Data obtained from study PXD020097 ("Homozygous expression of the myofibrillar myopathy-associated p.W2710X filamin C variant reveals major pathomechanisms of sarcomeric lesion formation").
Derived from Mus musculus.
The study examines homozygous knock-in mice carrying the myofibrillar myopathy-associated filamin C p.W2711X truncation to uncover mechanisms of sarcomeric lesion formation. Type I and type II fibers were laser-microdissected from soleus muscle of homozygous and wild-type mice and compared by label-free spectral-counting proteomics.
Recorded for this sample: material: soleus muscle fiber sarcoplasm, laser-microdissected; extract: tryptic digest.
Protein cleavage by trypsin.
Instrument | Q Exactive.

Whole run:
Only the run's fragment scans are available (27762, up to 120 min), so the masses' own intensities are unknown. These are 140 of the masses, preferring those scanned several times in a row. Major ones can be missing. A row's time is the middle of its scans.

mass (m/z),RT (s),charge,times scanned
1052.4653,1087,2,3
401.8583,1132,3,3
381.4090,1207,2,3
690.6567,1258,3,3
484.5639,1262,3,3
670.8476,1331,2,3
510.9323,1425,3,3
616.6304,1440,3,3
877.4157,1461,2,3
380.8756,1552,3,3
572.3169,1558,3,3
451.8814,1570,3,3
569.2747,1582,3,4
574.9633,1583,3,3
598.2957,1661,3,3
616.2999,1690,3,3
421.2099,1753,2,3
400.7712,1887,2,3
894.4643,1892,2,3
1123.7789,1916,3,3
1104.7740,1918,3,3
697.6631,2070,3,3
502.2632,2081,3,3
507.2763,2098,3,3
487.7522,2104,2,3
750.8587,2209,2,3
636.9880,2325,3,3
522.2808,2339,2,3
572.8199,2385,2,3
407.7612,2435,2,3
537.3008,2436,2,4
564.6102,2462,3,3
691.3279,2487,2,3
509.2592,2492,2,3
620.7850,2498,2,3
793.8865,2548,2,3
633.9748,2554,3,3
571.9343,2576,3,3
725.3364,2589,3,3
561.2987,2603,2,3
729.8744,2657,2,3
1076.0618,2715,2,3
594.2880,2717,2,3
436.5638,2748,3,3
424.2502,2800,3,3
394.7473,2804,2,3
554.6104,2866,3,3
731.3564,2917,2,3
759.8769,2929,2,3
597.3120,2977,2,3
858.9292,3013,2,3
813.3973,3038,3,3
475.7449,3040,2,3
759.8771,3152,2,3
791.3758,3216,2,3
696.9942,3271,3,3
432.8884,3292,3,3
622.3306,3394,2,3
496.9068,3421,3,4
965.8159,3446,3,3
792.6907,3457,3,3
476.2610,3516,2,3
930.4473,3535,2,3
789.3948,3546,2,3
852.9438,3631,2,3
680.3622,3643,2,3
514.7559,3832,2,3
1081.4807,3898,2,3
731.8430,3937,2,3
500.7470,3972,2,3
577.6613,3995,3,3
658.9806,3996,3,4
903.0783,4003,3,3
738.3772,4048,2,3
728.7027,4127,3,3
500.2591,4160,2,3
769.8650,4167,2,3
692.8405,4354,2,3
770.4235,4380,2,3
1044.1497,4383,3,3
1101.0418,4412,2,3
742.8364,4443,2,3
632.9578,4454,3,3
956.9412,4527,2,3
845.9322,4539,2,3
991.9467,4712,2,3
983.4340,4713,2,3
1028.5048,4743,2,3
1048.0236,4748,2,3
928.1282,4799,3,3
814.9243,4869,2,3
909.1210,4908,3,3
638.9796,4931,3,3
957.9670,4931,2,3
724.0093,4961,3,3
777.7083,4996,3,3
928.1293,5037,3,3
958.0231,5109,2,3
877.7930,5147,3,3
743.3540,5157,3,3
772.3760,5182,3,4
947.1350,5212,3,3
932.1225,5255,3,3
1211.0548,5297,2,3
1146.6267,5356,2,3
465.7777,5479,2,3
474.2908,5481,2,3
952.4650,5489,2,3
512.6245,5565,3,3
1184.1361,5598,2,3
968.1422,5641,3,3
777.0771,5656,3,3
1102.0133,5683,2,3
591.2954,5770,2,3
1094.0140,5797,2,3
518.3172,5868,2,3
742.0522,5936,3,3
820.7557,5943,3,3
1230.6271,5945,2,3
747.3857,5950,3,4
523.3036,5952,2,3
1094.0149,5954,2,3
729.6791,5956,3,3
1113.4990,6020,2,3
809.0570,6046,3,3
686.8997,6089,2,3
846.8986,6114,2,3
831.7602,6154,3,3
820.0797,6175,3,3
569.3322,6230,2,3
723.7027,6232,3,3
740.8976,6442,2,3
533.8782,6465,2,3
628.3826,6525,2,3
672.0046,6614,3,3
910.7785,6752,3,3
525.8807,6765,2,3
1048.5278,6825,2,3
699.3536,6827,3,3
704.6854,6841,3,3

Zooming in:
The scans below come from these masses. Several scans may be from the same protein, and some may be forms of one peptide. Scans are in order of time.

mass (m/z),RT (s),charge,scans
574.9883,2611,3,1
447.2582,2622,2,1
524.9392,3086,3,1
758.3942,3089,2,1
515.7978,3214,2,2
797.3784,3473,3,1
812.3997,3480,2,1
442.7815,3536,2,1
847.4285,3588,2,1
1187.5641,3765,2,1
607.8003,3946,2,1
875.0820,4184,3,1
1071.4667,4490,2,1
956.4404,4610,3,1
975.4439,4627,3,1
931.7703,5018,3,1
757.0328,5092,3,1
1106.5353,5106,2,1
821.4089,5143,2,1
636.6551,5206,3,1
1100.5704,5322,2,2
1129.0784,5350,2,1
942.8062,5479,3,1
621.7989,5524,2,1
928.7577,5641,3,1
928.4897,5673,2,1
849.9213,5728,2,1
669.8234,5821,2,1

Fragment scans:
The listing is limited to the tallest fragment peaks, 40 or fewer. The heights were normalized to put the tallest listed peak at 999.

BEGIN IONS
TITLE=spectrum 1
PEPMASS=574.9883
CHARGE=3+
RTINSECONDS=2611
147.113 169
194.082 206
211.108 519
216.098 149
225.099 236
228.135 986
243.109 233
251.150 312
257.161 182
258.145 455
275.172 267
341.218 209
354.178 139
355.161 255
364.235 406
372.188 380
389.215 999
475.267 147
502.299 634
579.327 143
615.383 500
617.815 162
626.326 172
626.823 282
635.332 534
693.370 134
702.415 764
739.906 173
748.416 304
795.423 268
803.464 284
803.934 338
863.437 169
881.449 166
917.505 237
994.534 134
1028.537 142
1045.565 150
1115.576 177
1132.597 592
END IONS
Ion assignments: 147.113 is y1 | 211.108 is b2-NH3 | 216.098 is internal SQ | 225.099 is internal HS | 228.135 is b2 | 243.109 is internal QN | 251.150 is internal LH | 257.161 is y2-H2O | 258.145 is y2-NH3 | 275.172 is y2 | 341.218 is b3 | 364.235 is internal LLH | 372.188 is y3-NH3 | 389.215 is y3 | 502.299 is y4 | 615.383 is y5 | 626.326 is y11-H2O(2+) | 626.823 is y11-NH3(2+) | 635.332 is y11(2+) | 702.415 is y6 | 739.906 is y13-NH3(2+) | 748.416 is y13(2+) | 803.464 is y7 | 803.934 is y14-NH3(2+) | 917.505 is y8 | 1028.537 is y9-NH3 | 1045.565 is y9 | 1115.576 is y10-NH3 | 1132.597 is y10
Candidates: {"VQLLHSQNTSLINQK": "99%"}

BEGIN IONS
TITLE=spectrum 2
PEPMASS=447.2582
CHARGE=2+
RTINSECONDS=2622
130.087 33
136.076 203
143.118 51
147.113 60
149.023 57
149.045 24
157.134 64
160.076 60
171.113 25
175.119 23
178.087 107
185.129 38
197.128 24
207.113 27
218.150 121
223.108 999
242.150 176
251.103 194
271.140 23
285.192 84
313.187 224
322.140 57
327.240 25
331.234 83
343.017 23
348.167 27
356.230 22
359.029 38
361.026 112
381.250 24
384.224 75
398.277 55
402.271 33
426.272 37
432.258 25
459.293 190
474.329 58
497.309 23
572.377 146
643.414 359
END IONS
Ion assignments: 130.087 is y1-NH3 | 136.076 is imm(Y) | 143.118 is internal IG-CO | 147.113 is y1 | 157.134 is internal AI-CO | 171.113 is internal IG | 185.129 is internal AI | 218.150 is y2 | 223.108 is a2 | 242.150 is internal AIG | 251.103 is b2 | 313.187 is internal AIGA | 322.140 is b3 | 331.234 is y3 | 402.271 is y4 | 459.293 is y5 | 572.377 is y6 | 643.414 is y7
Candidates: {"SYAIGALAK": "99%"}

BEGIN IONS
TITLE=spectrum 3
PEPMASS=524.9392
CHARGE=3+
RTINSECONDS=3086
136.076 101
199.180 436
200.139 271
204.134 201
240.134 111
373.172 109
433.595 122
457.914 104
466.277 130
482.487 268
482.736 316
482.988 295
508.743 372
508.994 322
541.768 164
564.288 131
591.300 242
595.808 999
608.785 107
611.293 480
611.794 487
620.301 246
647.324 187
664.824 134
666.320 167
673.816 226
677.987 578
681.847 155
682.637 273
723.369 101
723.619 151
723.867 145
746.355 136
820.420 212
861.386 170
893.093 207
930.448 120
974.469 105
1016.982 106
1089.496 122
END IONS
Ion assignments: 136.076 is imm(Y) | 199.180 is a2 | 204.134 is y1 | 673.816 is y11(2+) | 746.355 is y5 | 861.386 is y6 | 974.469 is y7 | 1089.496 is y8
Candidates: {"LLGSLDIDHNQYK(cam)": "30%", "LLGSLDIDH(cam)NQYK": "10%", "something unlisted": "60%"}

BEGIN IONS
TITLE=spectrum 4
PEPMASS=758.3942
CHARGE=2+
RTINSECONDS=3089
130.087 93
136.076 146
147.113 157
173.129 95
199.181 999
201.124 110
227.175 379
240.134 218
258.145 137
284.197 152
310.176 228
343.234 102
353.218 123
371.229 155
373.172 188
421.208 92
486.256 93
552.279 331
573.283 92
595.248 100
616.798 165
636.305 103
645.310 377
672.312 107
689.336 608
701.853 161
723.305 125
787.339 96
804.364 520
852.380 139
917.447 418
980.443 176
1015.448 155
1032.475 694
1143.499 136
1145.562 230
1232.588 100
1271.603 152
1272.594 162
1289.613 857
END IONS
Ion assignments: 130.087 is y1-NH3 | 136.076 is imm(Y) | 147.113 is y1 | 173.129 is internal SL-CO | 199.181 is a2 | 201.124 is internal SL | 227.175 is b2 | 240.134 is internal LGS-H2O | 258.145 is internal LGS | 284.197 is b3 | 310.176 is y2 | 343.234 is a4 | 353.218 is b4-H2O | 371.229 is b4 | 373.172 is internal GSLD | 421.208 is y3-NH3 | 552.279 is y4 | 573.283 is y9(2+) | 616.798 is y10(2+) | 636.305 is y11-H2O(2+) | 645.310 is y11(2+) | 672.312 is y5-NH3 | 689.336 is y5 | 701.853 is y12(2+) | 787.339 is y6-NH3 | 804.364 is y6 | 917.447 is y7 | 1015.448 is y8-NH3 | 1032.475 is y8 | 1145.562 is y9 | 1232.588 is y10 | 1271.603 is y11-H2O | 1272.594 is y11-NH3 | 1289.613 is y11
Candidates: {"LLGSLDIDHNQYK": "99%"}

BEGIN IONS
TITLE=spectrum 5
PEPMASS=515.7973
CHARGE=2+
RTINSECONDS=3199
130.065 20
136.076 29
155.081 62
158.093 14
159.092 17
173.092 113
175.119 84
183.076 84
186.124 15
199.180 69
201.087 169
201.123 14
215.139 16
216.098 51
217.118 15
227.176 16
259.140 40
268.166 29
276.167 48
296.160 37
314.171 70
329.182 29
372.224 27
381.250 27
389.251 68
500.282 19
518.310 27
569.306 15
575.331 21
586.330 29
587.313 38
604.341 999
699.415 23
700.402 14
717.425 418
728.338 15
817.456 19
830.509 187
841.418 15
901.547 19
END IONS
Ion assignments: 158.093 is y1-NH3 | 173.092 is a2 | 175.119 is y1 | 183.076 is b2-H2O | 199.180 is internal LI-CO | 201.087 is b2 | 201.123 is internal IS | 215.139 is internal LT | 216.098 is internal SQ | 227.176 is internal LI | 259.140 is y2-NH3 | 276.167 is y2 | 296.160 is b3-H2O | 314.171 is b3 | 329.182 is internal ISQ | 372.224 is y3-NH3 | 389.251 is y3 | 500.282 is y4-NH3 | 586.330 is y5-H2O | 587.313 is y5-NH3 | 604.341 is y5 | 699.415 is y6-H2O | 700.402 is y6-NH3 | 717.425 is y6 | 830.509 is y7 | 901.547 is y8
Candidates: {"EALISQLTR": "99%"}

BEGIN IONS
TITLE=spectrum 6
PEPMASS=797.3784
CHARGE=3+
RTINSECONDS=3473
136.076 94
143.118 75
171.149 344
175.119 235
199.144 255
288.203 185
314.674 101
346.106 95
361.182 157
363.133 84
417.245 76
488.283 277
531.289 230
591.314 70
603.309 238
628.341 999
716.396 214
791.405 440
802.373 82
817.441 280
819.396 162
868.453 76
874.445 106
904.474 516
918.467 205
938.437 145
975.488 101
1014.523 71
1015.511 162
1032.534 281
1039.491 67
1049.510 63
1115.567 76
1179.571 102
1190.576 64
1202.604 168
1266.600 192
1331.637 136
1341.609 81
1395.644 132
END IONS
Ion assignments: 136.076 is imm(Y) | 175.119 is y1 | 314.674 is y6(2+) | 361.182 is y3 | 531.289 is y5 | 591.314 is b5 | 628.341 is y6 | 791.405 is y7 | 802.373 is b7-NH3 | 819.396 is b7 | 874.445 is y8-CH4SO | 918.467 is b8 | 938.437 is y8 | 975.488 is y9-CH4SO | 1039.491 is y9 | 1049.510 is b9 | 1190.576 is y12-CH4SO | 1341.609 is y13
Candidates: {"KDLYANNVMSGGTTM(ox)YPGIADR": "99%"}
Likely co-fragmented peptide: VVESM(ox)QSTLDAEIR, charge 2, m/z 797.40; its peaks: 199.144 is b2 | 288.203 is y2 | 417.245 is y3 | 488.283 is y4 | 603.309 is y5 | 716.396 is y6 | 817.441 is y7 | 904.474 is y8 | 1032.534 is y9 | 1179.571 is y10 | 1266.600 is y11 | 1395.644 is y12

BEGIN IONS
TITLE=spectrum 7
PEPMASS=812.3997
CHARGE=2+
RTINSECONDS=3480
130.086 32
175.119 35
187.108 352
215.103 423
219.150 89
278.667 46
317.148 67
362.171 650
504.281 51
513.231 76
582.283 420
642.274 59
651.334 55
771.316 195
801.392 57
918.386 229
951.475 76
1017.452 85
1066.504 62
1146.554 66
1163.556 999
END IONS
Ion assignments: 130.086 is y1-NH3 | 187.108 is a2 | 215.103 is b2 | 362.171 is b3 | 504.281 is y4-H2O | 513.231 is internal PDDK(cam) | 582.283 is y9(2+) | 642.274 is internal PDDK(cam)E | 651.334 is y5 | 771.316 is internal PDDK(cam)EE | 951.475 is y7 | 1066.504 is y8 | 1163.556 is y9
Candidates: {"DVFVPDDK(cam)EEFVK": "50%", "DVFVPDD(cam)KEEFVK": "15%", "DVFVPDDKE(cam)EFVK": "5%", "something unlisted": "30%"}

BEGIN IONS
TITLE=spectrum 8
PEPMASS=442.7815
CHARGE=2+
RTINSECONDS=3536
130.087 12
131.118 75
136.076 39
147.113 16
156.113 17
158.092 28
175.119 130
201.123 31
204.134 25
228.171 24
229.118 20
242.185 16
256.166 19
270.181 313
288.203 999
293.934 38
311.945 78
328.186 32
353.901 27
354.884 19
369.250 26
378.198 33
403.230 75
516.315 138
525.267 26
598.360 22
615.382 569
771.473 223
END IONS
Ion assignments: 158.092 is y1-NH3 | 175.119 is y1 | 201.123 is internal LD-CO | 228.171 is internal K(fo)V-CO | 229.118 is internal LD | 242.185 is a2 | 256.166 is internal K(fo)V | 270.181 is b2 | 288.203 is y2 | 328.186 is internal VLD | 369.250 is b3 | 403.230 is y3 | 516.315 is y4 | 598.360 is y5-NH3 | 615.382 is y5 | 771.473 is y6
Candidates: {"LK(fo)VLDLR": "90%"}

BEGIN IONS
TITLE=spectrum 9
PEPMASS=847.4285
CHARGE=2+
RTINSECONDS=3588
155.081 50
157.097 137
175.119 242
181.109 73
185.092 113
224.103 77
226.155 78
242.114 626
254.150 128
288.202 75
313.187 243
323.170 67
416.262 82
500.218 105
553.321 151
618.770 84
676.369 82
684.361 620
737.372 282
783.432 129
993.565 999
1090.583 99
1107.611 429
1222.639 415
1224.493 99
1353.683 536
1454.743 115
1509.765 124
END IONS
Ion assignments: 155.081 is internal PG | 157.097 is a2 | 175.119 is y1 | 185.092 is b2 | 224.103 is b3-H2O | 242.114 is b3 | 254.150 is internal PGV | 288.202 is y2 | 323.170 is b4-H2O | 416.262 is y3 | 500.218 is internal PGVMD | 553.321 is y4 | 684.361 is y5 | 783.432 is y6 | 993.565 is y8 | 1090.583 is y9-NH3 | 1107.611 is y9 | 1222.639 is y10 | 1353.683 is y11 | 1509.765 is y13
Candidates: {"SPGVMDNPLVMHQLR": "99%"}

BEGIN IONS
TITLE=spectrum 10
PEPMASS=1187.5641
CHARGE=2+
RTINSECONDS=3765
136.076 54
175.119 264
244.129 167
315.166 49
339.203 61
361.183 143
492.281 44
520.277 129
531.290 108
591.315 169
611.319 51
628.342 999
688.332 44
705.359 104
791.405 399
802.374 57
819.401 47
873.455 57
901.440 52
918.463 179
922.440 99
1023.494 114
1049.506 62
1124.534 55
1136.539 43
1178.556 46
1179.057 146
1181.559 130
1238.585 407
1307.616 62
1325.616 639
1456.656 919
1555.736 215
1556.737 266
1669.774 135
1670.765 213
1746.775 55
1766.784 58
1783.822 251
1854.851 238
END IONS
Against scan 6, this peptide measures about 16.00 Da lighter. Recurring here: that scan's b7, b8, b9, y1, y3, y5, y6 and y7. Shifted by that mass: that scan's y8 to 922.440, y9 to 1023.494, y13 to 1325.616.
Ion assignments: 136.076 is imm(Y) | 175.119 is y1 | 244.129 is b2 | 339.203 is b3-H2O | 361.183 is y3 | 492.281 is a4 | 520.277 is b4 | 531.290 is y5 | 591.315 is b5 | 611.319 is y6-NH3 | 628.342 is y6 | 688.332 is b6-NH3 | 705.359 is b6 | 791.405 is y7 | 802.374 is b7-NH3 | 819.401 is b7 | 901.440 is b8-NH3 | 918.463 is b8 | 922.440 is y8 | 1023.494 is y9 | 1049.506 is b9 | 1124.534 is y10 | 1136.539 is b10 | 1178.556 is parent-H2O(2+) | 1179.057 is parent-NH3(2+) | 1181.559 is y11 | 1238.585 is y12 | 1307.616 is y13-H2O | 1325.616 is y13 | 1456.656 is y14 | 1555.736 is y15 | 1556.737 is y15 isotope | 1669.774 is y16 | 1670.765 is y16 isotope | 1746.775 is b16 | 1766.784 is y17-NH3 | 1783.822 is y17 | 1854.851 is y18
Candidates: {"KDLYANNVMSGGTTMYPGIADR": "99%"}

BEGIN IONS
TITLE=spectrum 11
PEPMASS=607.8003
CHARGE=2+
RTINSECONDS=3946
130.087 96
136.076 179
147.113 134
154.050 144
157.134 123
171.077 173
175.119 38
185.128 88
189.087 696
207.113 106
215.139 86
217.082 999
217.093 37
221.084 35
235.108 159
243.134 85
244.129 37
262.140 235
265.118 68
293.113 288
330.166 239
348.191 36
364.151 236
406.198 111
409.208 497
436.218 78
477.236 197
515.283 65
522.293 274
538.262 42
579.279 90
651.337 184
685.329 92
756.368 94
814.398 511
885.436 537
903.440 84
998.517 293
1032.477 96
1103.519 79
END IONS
Ion assignments: 130.087 is y1-NH3 | 136.076 is imm(Y) | 147.113 is y1 | 157.134 is internal LA-CO | 185.128 is internal LA | 189.087 is a2 | 207.113 is internal AY-CO | 215.139 is internal EL-CO | 217.082 is b2 | 235.108 is internal AY | 243.134 is internal EL | 244.129 is y2-H2O | 262.140 is y2 | 265.118 is internal YE-CO | 293.113 is internal YE | 330.166 is b3 | 348.191 is internal LAY | 364.151 is internal AYE | 406.198 is internal YEI | 409.208 is y3 | 477.236 is internal ELAY | 522.293 is y4 | 651.337 is y5 | 814.398 is y6 | 885.436 is y7 | 998.517 is y8
Candidates: {"SELAYEIFDK": "99%"}

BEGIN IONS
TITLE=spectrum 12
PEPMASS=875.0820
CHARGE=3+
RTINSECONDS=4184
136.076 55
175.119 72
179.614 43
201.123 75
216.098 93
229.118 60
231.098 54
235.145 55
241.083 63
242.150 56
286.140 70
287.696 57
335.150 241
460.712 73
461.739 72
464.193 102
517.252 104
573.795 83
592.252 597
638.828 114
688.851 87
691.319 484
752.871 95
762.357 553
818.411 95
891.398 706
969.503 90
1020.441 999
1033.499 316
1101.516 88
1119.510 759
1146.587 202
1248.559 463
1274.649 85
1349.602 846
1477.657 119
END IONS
Ion assignments: 175.119 is y1 | 201.123 is internal LS | 216.098 is internal SQ | 229.118 is internal DL | 231.098 is internal TE | 242.150 is internal QL | 335.150 is y2 | 464.193 is y3 | 517.252 is b9(2+) | 573.795 is b10(2+) | 592.252 is y4 | 691.319 is y5 | 752.871 is b13(2+) | 762.357 is y6 | 818.411 is b7 | 891.398 is y7 | 969.503 is b9-CH4SO | 1020.441 is y8 | 1033.499 is b9 | 1119.510 is y9 | 1146.587 is b10 | 1248.559 is y10 | 1274.649 is b11 | 1349.602 is y11 | 1477.657 is y12
Candidates: {"KKM(ox)DADLSQLQTEVEEAVQEC(cam)R": "99%"}

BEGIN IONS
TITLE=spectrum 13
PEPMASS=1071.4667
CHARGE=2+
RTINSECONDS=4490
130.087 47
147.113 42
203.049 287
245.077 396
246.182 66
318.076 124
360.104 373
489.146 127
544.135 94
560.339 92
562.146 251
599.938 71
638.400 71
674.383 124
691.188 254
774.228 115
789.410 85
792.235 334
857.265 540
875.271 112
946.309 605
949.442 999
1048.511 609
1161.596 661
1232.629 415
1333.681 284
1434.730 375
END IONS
Ion assignments: 130.087 is y1-NH3 | 147.113 is y1 | 245.077 is internal DE | 246.182 is y2 | 360.104 is internal DDE | 560.339 is y6 | 674.383 is y7 | 789.410 is y8 | 949.442 is y9 | 1048.511 is y10 | 1161.596 is y11 | 1232.629 is y12 | 1333.681 is y13 | 1434.730 is y14
Candidates: {"MC(cam)DDEGTTALVC(cam)DNGSGLVK": "90%"}

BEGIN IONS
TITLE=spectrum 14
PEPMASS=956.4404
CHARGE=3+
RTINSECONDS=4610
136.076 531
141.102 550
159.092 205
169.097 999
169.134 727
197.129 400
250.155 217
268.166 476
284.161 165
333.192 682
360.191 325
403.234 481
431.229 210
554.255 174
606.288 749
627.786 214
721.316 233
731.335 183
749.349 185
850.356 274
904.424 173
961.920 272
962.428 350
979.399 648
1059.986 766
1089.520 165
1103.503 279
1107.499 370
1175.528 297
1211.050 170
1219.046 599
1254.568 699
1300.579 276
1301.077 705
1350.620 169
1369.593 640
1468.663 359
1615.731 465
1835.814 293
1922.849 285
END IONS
Ion assignments: 136.076 is imm(Y) | 141.102 is a2 | 159.092 is imm(W) | 169.097 is b2 | 169.134 is internal PV-CO | 197.129 is internal PV | 250.155 is b3-H2O | 268.166 is b3 | 284.161 is internal SPV | 333.192 is y2 | 360.191 is internal PVY | 403.234 is a4 | 431.229 is b4 | 554.255 is y9(2+) | 606.288 is y5 | 627.786 is y10(2+) | 721.316 is y6 | 731.335 is b8-H2O | 749.349 is b8 | 850.356 is y7 | 961.920 is y16(2+) | 962.428 is y16(2+) isotope | 979.399 is y8 | 1059.986 is y18(2+) | 1089.520 is b12 | 1103.503 is y19(2+) | 1107.499 is y9 | 1175.528 is y21(2+) | 1219.046 is y22(2+) | 1254.568 is y10 | 1300.579 is y23(2+) | 1301.077 is y23(2+) isotope | 1369.593 is y11 | 1468.663 is y12 | 1615.731 is y13 | 1835.814 is y15 | 1922.849 is y16
Candidates: {"APVYSGSSPVSGYFVDFKEEDSGEWK": "99%"}

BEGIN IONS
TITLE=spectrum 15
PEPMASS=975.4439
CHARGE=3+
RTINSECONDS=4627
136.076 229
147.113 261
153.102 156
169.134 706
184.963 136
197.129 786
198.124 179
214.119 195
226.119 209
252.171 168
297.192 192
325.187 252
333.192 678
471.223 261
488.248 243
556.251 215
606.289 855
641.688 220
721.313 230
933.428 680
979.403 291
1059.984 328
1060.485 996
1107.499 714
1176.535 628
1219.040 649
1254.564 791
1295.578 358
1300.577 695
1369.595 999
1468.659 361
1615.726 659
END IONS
Against scan 14, the neutral mass is about 57.01 Da heavier. Recurring here: that scan's y9, y10, y11, y12, y13, y18(2+), y22(2+) and y23(2+). Shifted by that mass: scan 14's b4 to 488.248.
Ion assignments: 136.076 is imm(Y) | 147.113 is y1 | 169.134 is internal PV-CO | 197.129 is internal PV | 198.124 is a2 | 226.119 is b2 | 297.192 is a3 | 325.187 is b3 | 333.192 is y2 | 488.248 is b4 | 606.289 is y5 | 721.313 is y6 | 979.403 is y8 | 1059.984 is y18(2+) | 1107.499 is y9 | 1219.040 is y22(2+) | 1254.564 is y10 | 1300.577 is y23(2+) | 1369.595 is y11 | 1468.659 is y12 | 1615.726 is y13
Candidates: {"(cam)-APVYSGSSPVSGYFVDFKEEDSGEWK": "70%", "something unlisted": "30%"}

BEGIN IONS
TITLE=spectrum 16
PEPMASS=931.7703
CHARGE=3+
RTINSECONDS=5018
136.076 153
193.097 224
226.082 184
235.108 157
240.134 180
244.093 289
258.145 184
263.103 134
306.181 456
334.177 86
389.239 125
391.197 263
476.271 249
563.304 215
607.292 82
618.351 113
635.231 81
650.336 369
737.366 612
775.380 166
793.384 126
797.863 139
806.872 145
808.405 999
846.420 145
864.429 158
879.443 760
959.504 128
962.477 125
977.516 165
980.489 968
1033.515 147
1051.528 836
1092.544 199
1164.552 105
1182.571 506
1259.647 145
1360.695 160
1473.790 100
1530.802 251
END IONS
Ion assignments: 136.076 is imm(Y) | 226.082 is internal EN-H2O | 235.108 is internal DF-CO | 240.134 is b2-H2O | 244.093 is internal EN | 258.145 is b2 | 263.103 is internal DF | 334.177 is internal YVA | 389.239 is y3 | 476.271 is y4 | 563.304 is y5 | 650.336 is y6 | 737.366 is y7 | 775.380 is b6-H2O | 793.384 is b6 | 797.863 is b13-NH3(2+) | 808.405 is y8 | 846.420 is b7-H2O | 864.429 is b7 | 879.443 is y9 | 959.504 is b8-H2O | 962.477 is y10-H2O | 977.516 is b8 | 980.489 is y10 | 1033.515 is y11-H2O | 1051.528 is y11 | 1092.544 is b9 | 1164.552 is y12-H2O | 1182.571 is y12
Candidates: {"EKLC(cam)YVALDFENEMATAASSSSLEK": "99%"}

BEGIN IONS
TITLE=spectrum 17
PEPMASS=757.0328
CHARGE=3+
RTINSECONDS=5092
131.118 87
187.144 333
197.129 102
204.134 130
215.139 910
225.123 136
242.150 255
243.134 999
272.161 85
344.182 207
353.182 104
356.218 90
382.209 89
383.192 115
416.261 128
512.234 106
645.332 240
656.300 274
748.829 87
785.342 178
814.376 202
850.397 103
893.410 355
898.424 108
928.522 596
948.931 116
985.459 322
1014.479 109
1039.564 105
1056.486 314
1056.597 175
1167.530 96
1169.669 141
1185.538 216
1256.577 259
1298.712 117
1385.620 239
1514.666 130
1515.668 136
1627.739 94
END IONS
Ion assignments: 204.134 is y2 | 215.139 is a2 | 225.123 is b2-H2O | 242.150 is internal LQ | 243.134 is b2 | 272.161 is internal SAL | 356.218 is b3 | 656.300 is y5 | 748.829 is y13-H2O(2+) | 785.342 is y6 | 814.376 is y14(2+) | 893.410 is y16(2+) | 898.424 is y7 | 948.931 is y17-NH3(2+) | 985.459 is y8 | 1167.530 is y10-H2O | 1185.538 is y10 | 1256.577 is y11 | 1385.620 is y12 | 1514.666 is y13 | 1515.668 is y13 isotope | 1627.739 is y14
Candidates: {"LELQSALEEAEASLEH(cam)EEGK": "55%", "LELQSALEEAEASLEHE(cam)EGK": "10%", "LELQSALEEAEASLEHEE(cam)GK": "10%", "something unlisted": "25%"}

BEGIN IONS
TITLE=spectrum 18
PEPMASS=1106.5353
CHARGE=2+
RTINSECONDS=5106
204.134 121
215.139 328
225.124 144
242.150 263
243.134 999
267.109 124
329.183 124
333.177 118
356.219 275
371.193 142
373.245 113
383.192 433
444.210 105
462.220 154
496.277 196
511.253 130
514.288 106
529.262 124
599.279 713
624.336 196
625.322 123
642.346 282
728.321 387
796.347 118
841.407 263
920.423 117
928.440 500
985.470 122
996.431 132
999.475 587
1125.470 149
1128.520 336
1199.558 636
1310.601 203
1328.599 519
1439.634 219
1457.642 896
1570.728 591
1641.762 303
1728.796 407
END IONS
Ion assignments: 204.134 is y2 | 215.139 is a2 | 225.124 is b2-H2O | 242.150 is internal LQ | 243.134 is b2 | 267.109 is internal EH | 329.183 is internal LQS | 333.177 is y3 | 356.219 is b3 | 371.193 is internal ELQ | 444.210 is y4-H2O | 462.220 is y4 | 599.279 is y5 | 624.336 is b6-H2O | 625.322 is b6-NH3 | 642.346 is b6 | 728.321 is y6 | 841.407 is y7 | 920.423 is y17-NH3(2+) | 928.440 is y8 | 985.470 is y18(2+) | 999.475 is y9 | 1128.520 is y10 | 1199.558 is y11 | 1328.599 is y12 | 1439.634 is y13-H2O | 1457.642 is y13 | 1570.728 is y14 | 1641.762 is y15 | 1728.796 is y16
Candidates: {"LELQSALEEAEASLEHEEGK": "99%"}

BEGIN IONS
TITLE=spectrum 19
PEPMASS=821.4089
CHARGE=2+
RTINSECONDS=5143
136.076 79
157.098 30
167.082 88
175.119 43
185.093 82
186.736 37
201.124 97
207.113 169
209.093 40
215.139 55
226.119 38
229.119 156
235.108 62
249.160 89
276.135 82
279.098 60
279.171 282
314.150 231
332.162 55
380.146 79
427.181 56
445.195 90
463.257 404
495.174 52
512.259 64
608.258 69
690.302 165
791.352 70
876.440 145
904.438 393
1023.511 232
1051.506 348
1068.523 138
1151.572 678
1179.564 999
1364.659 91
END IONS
Ion assignments: 157.098 is internal PS-CO | 167.082 is internal PS-H2O | 185.093 is internal PS | 207.113 is internal SF-CO | 215.139 is internal TL | 226.119 is internal QP | 235.108 is internal SF | 276.135 is internal FQ | 279.171 is y2 | 314.150 is internal PSF-H2O | 332.162 is internal PSF | 463.257 is y4 | 690.302 is b5 | 791.352 is b6 | 876.440 is a7 | 904.438 is b7 | 1023.511 is a8 | 1051.506 is b8 | 1151.572 is a9 | 1179.564 is b9
Candidates: {"FRC(cam)PETLFQPSFI": "99%"}

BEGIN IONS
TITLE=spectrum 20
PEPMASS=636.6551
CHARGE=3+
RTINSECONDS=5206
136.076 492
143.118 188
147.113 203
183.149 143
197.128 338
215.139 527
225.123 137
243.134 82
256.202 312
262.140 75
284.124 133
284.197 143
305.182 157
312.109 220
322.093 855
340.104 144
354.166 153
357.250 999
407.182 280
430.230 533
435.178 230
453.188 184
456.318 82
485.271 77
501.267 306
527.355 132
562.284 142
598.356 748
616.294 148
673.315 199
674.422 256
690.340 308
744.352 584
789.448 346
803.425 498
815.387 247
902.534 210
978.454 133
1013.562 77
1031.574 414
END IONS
Ion assignments: 136.076 is imm(Y) | 143.118 is a1 | 147.113 is y1 | 256.202 is a2 | 262.140 is y2 | 284.124 is internal DAP | 284.197 is b2 | 430.230 is y4 | 485.271 is b4 | 501.267 is y5 | 598.356 is b5 | 616.294 is y6 | 744.352 is y8 | 815.387 is y9 | 978.454 is y10
Candidates: {"(cam)-LLSNLFANYAGADAPADK": "70%", "something unlisted": "30%"}

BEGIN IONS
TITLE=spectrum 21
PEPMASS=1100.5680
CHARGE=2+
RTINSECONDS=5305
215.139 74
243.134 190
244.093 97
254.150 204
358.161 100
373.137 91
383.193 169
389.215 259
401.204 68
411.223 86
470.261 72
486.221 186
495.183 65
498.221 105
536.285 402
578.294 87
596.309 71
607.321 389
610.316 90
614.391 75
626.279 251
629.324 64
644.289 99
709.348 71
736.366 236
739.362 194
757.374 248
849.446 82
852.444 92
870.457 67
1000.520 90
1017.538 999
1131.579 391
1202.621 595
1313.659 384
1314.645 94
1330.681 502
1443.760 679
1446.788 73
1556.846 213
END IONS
Ion assignments: 215.139 is internal TL | 243.134 is internal LE | 244.093 is internal DQ | 254.150 is b3-H2O | 358.161 is internal LED | 373.137 is internal EDQ | 383.193 is b4-H2O | 389.215 is y4 | 401.204 is b4 | 411.223 is internal PALE | 470.261 is internal DQII | 486.221 is internal LEDQ | 498.221 is b5-H2O | 536.285 is y5 | 607.321 is y6 | 626.279 is b6-H2O | 644.289 is b6 | 736.366 is y7 | 739.362 is b7-H2O | 757.374 is b7 | 849.446 is y8 | 852.444 is b8-H2O | 870.457 is b8 | 1000.520 is y10-NH3 | 1017.538 is y10 | 1131.579 is y11 | 1202.621 is y12 | 1313.659 is y13-NH3 | 1330.681 is y13 | 1443.760 is y14 | 1556.846 is y15
Candidates: {"GTLEDQIIQANPALEAFGNAK": "99%"}

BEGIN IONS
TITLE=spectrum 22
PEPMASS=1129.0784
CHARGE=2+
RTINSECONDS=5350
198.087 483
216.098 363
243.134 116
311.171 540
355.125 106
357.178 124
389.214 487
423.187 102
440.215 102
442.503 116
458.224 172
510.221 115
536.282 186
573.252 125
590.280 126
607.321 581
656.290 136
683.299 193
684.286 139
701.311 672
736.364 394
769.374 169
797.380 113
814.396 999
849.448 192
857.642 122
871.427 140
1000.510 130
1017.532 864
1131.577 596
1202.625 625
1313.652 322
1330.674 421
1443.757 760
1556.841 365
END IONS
Ion assignments: 198.087 is b2-H2O | 216.098 is b2 | 243.134 is internal LE | 311.171 is b3-H2O | 357.178 is internal DQI | 389.214 is y4 | 440.215 is b4-H2O | 458.224 is b4 | 536.282 is y5 | 573.252 is b5 | 607.321 is y6 | 683.299 is b6-H2O | 684.286 is b6-NH3 | 701.311 is b6 | 736.364 is y7 | 814.396 is b7 | 849.448 is y8 | 1000.510 is y10-NH3 | 1017.532 is y10 | 1131.577 is y11 | 1202.625 is y12 | 1313.652 is y13-NH3 | 1330.674 is y13 | 1443.757 is y14 | 1556.841 is y15
Candidates: {"(cam)-GTLEDQIIQANPALEAFGNAK": "45%", "something unlisted": "55%"}

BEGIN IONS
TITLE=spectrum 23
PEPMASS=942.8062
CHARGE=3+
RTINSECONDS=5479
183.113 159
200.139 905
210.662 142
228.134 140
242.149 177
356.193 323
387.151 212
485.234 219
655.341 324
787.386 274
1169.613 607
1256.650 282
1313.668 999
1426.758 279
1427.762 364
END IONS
Ion assignments: 200.139 is a2 | 228.134 is b2 | 242.149 is internal LQ | 356.193 is b3 | 387.151 is internal QEE | 485.234 is b4 | 655.341 is y5 | 1169.613 is y10 | 1256.650 is y11 | 1313.668 is y12 | 1426.758 is y13 | 1427.762 is y13 isotope
Candidates: {"NLQEEISDLTEQLGSTGK(fo)SIHELEK": "30%", "something unlisted": "70%"}

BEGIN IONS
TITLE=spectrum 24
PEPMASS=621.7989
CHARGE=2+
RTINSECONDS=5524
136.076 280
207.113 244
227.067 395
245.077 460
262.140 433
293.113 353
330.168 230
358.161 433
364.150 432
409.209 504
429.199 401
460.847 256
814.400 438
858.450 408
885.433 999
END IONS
Compared with scan 11, the neutral mass is about 28.00 Da heavier. The peaks in common include scan 11's y2, y3, y6 and y7. Shifted by that mass: that scan's b2 to 245.077, b3 to 358.161.
Ion assignments: 136.076 is imm(Y) | 227.067 is b2-H2O | 245.077 is b2 | 262.140 is y2 | 293.113 is internal YE | 330.168 is a3 | 358.161 is b3 | 364.150 is internal AYE | 409.209 is y3 | 429.199 is b4 | 814.400 is y6 | 885.433 is y7
Candidates: {"(fo)-SELAYEIFDK": "90%"}

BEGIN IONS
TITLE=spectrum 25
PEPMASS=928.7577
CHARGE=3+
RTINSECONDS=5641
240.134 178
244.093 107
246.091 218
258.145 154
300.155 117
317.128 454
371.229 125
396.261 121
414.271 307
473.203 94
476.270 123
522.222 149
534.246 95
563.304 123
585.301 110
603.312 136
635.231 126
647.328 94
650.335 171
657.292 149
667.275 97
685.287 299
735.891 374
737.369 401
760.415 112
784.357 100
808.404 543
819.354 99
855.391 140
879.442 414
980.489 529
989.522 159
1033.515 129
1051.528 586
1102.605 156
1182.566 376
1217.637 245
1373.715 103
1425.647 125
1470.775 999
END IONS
Relative to scan 16, the neutral mass is about 9.04 Da lighter. Shared peaks include that scan's y5, y6, y7, y8, y9, y10, y11 and y12. Shifted by that mass: that scan's b6 to 784.357, b7 to 855.391.
Ion assignments: 240.134 is b2-H2O | 244.093 is internal EN | 258.145 is b2 | 300.155 is internal ALD | 371.229 is b3 | 476.270 is y4 | 522.222 is b4 | 563.304 is y5 | 650.335 is y6 | 657.292 is a5 | 667.275 is b5-H2O | 685.287 is b5 | 737.369 is y7 | 784.357 is b6 | 808.404 is y8 | 855.391 is b7 | 879.442 is y9 | 980.489 is y10 | 1033.515 is y11-H2O | 1051.528 is y11 | 1182.566 is y12 | 1425.647 is y14
Candidates: {"EKLC(triox)YVALDFENEMATAASSSSLEK": "90%"}

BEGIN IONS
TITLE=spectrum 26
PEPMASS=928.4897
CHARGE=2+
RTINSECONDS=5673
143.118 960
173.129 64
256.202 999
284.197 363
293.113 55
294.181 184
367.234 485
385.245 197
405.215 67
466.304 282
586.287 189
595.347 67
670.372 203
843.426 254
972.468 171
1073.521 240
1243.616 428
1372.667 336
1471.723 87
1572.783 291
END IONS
Ion assignments: 143.118 is a1 | 256.202 is a2 | 284.197 is b2 | 293.113 is internal YE | 294.181 is y2 | 367.234 is b3-H2O | 385.245 is b3 | 405.215 is y3-H2O | 466.304 is b4-H2O | 586.287 is y4 | 595.347 is b5-H2O | 670.372 is b6 | 843.426 is y7 | 972.468 is y8 | 1073.521 is y9 | 1243.616 is y11 | 1372.667 is y12 | 1471.723 is y13 | 1572.783 is y14
Candidates: {"(cam)-ILTVEGLTEGSLYEFK": "65%", "something unlisted": "35%"}

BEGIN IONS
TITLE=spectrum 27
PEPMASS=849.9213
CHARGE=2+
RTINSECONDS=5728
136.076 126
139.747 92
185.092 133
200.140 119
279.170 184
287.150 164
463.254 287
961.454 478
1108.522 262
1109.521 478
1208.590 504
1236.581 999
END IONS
Ion assignments: 185.092 is internal PS | 279.170 is y2 | 463.254 is y4 | 961.454 is b7 | 1108.522 is b8 | 1208.590 is a9 | 1236.581 is b9
Candidates: {"(cam)-FRC(cam)PETLFQPSFI": "20%", "FRC(cam)PE(cam)TLFQPSFI": "10%", "something unlisted": "70%"}

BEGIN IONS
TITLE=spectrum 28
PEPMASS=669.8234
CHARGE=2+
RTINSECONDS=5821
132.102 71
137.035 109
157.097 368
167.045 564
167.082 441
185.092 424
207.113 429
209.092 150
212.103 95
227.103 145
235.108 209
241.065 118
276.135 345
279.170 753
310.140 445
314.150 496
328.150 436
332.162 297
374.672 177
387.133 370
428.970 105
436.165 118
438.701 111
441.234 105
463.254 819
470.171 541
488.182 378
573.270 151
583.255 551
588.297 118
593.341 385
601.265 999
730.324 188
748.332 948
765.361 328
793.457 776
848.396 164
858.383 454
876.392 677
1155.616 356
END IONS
Relative to scan 19, this peptide measures about 303.17 Da lighter. Recurring here: scan 19's y2 and y4. Shifted by that mass: that scan's b5 to 387.133 (b3 here), b6 to 488.182 (b4 here), b7 to 601.265 (b5 here), b8 to 748.332 (b6 here), b9 to 876.392 (b7 here).
Ion assignments: 132.102 is y1 | 157.097 is internal PS-CO | 167.082 is internal PS-H2O | 185.092 is internal PS | 207.113 is internal SF-CO | 209.092 is internal PE-H2O | 227.103 is internal PE | 235.108 is internal SF | 276.135 is internal FQ | 279.170 is y2 | 310.140 is internal PET-H2O | 314.150 is internal PSF-H2O | 328.150 is internal PET | 332.162 is internal PSF | 387.133 is b3 | 441.234 is internal PETL | 463.254 is y4 | 470.171 is b4-H2O | 488.182 is b4 | 573.270 is a5 | 583.255 is b5-H2O | 601.265 is b5 | 730.324 is b6-H2O | 748.332 is b6 | 848.396 is a7 | 858.383 is b7-H2O | 876.392 is b7
Candidates: {"C(cam)PETLFQPSFI": "99%"}

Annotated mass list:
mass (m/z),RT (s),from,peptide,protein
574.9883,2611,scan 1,VQLLHSQNTSLINQK,Myh7 (or a close relative)
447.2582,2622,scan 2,SYAIGALAK,Myh7
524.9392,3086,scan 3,LLGSLDIDHNQYK(cam) (only a guess),"Myh7 (or a close relative), if the peptide is right"
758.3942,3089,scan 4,LLGSLDIDHNQYK,Myh7 (or a close relative)
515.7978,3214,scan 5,EALISQLTR,Myh7 (or a close relative)
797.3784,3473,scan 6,KDLYANNVMSGGTTM(ox)YPGIADR,Acta1
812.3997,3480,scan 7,DVFVPDDK(cam)EEFVK (uncertain),"Myh7, if the peptide is right"
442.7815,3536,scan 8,LK(fo)VLDLR,Tnni1 (or a close relative)
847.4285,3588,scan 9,SPGVMDNPLVMHQLR,Myh7
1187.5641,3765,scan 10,KDLYANNVMSGGTTMYPGIADR,Acta1
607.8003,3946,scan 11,SELAYEIFDK,Myom2
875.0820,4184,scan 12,KKM(ox)DADLSQLQTEVEEAVQEC(cam)R,Myh7
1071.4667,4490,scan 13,MC(cam)DDEGTTALVC(cam)DNGSGLVK,a variant or close relative of Acta1
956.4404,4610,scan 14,APVYSGSSPVSGYFVDFKEEDSGEWK,Myom2
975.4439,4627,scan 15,(cam)-APVYSGSSPVSGYFVDFKEEDSGEWK (uncertain),"Myom2, if the peptide is right"
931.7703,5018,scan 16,EKLC(cam)YVALDFENEMATAASSSSLEK,Acta1 (or a close relative)
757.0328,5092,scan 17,LELQSALEEAEASLEH(cam)EEGK (uncertain),"Myh7 (or a close relative), if the peptide is right"
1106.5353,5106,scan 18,LELQSALEEAEASLEHEEGK,Myh7 (or a close relative)
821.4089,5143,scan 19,FRC(cam)PETLFQPSFI,Acta1 (or a close relative)
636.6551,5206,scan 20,(cam)-LLSNLFANYAGADAPADK (uncertain),"Myh7, if the peptide is right"
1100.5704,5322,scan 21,GTLEDQIIQANPALEAFGNAK,Myh7 (or a close relative)
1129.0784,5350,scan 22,(cam)-GTLEDQIIQANPALEAFGNAK (only a guess),"Myh7 (or a close relative), if the peptide is right"
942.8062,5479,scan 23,NLQEEISDLTEQLGSTGK(fo)SIHELEK (only a guess),"Myh7, if the peptide is right"
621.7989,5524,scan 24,(fo)-SELAYEIFDK,Myom2
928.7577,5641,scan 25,EKLC(triox)YVALDFENEMATAASSSSLEK,Acta1 (or a close relative)
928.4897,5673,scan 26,(cam)-ILTVEGLTEGSLYEFK (uncertain),"Myom2, if the peptide is right"
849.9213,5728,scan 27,(cam)-FRC(cam)PETLFQPSFI (only a guess),"Acta1 (or a close relative), if the peptide is right"
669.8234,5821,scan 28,C(cam)PETLFQPSFI,Acta1 (or a close relative)

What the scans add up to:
- Scans 1, 2, 4, 5, 9, 12, 18 and 21: 8 peptides of Myosin-7 (Myh7, Q91Z83). These scans cover residues 214-234, 421-429, 680-694, 745-757, 1295-1303, 1538-1557 and 1713-1749 of its 1935 residues. 5 of the peptides could also come from a close relative. Scans 3, 7, 17, 20, 22 and 23 may belong here too.
- Scans 6, 10, 13, 16, 19, 25 and 28: 5 peptides of Actin, alpha skeletal muscle (Acta1, P68134) or of its close relatives. Scan 27 may belong here too.
- Scans 11, 14 and 24: 2 peptides of Myomesin 2 (Myom2, Q14BI5). These scans cover residues 835-860 and 1020-1029 of its 1463 residues. Scans 15 and 26 may belong here too.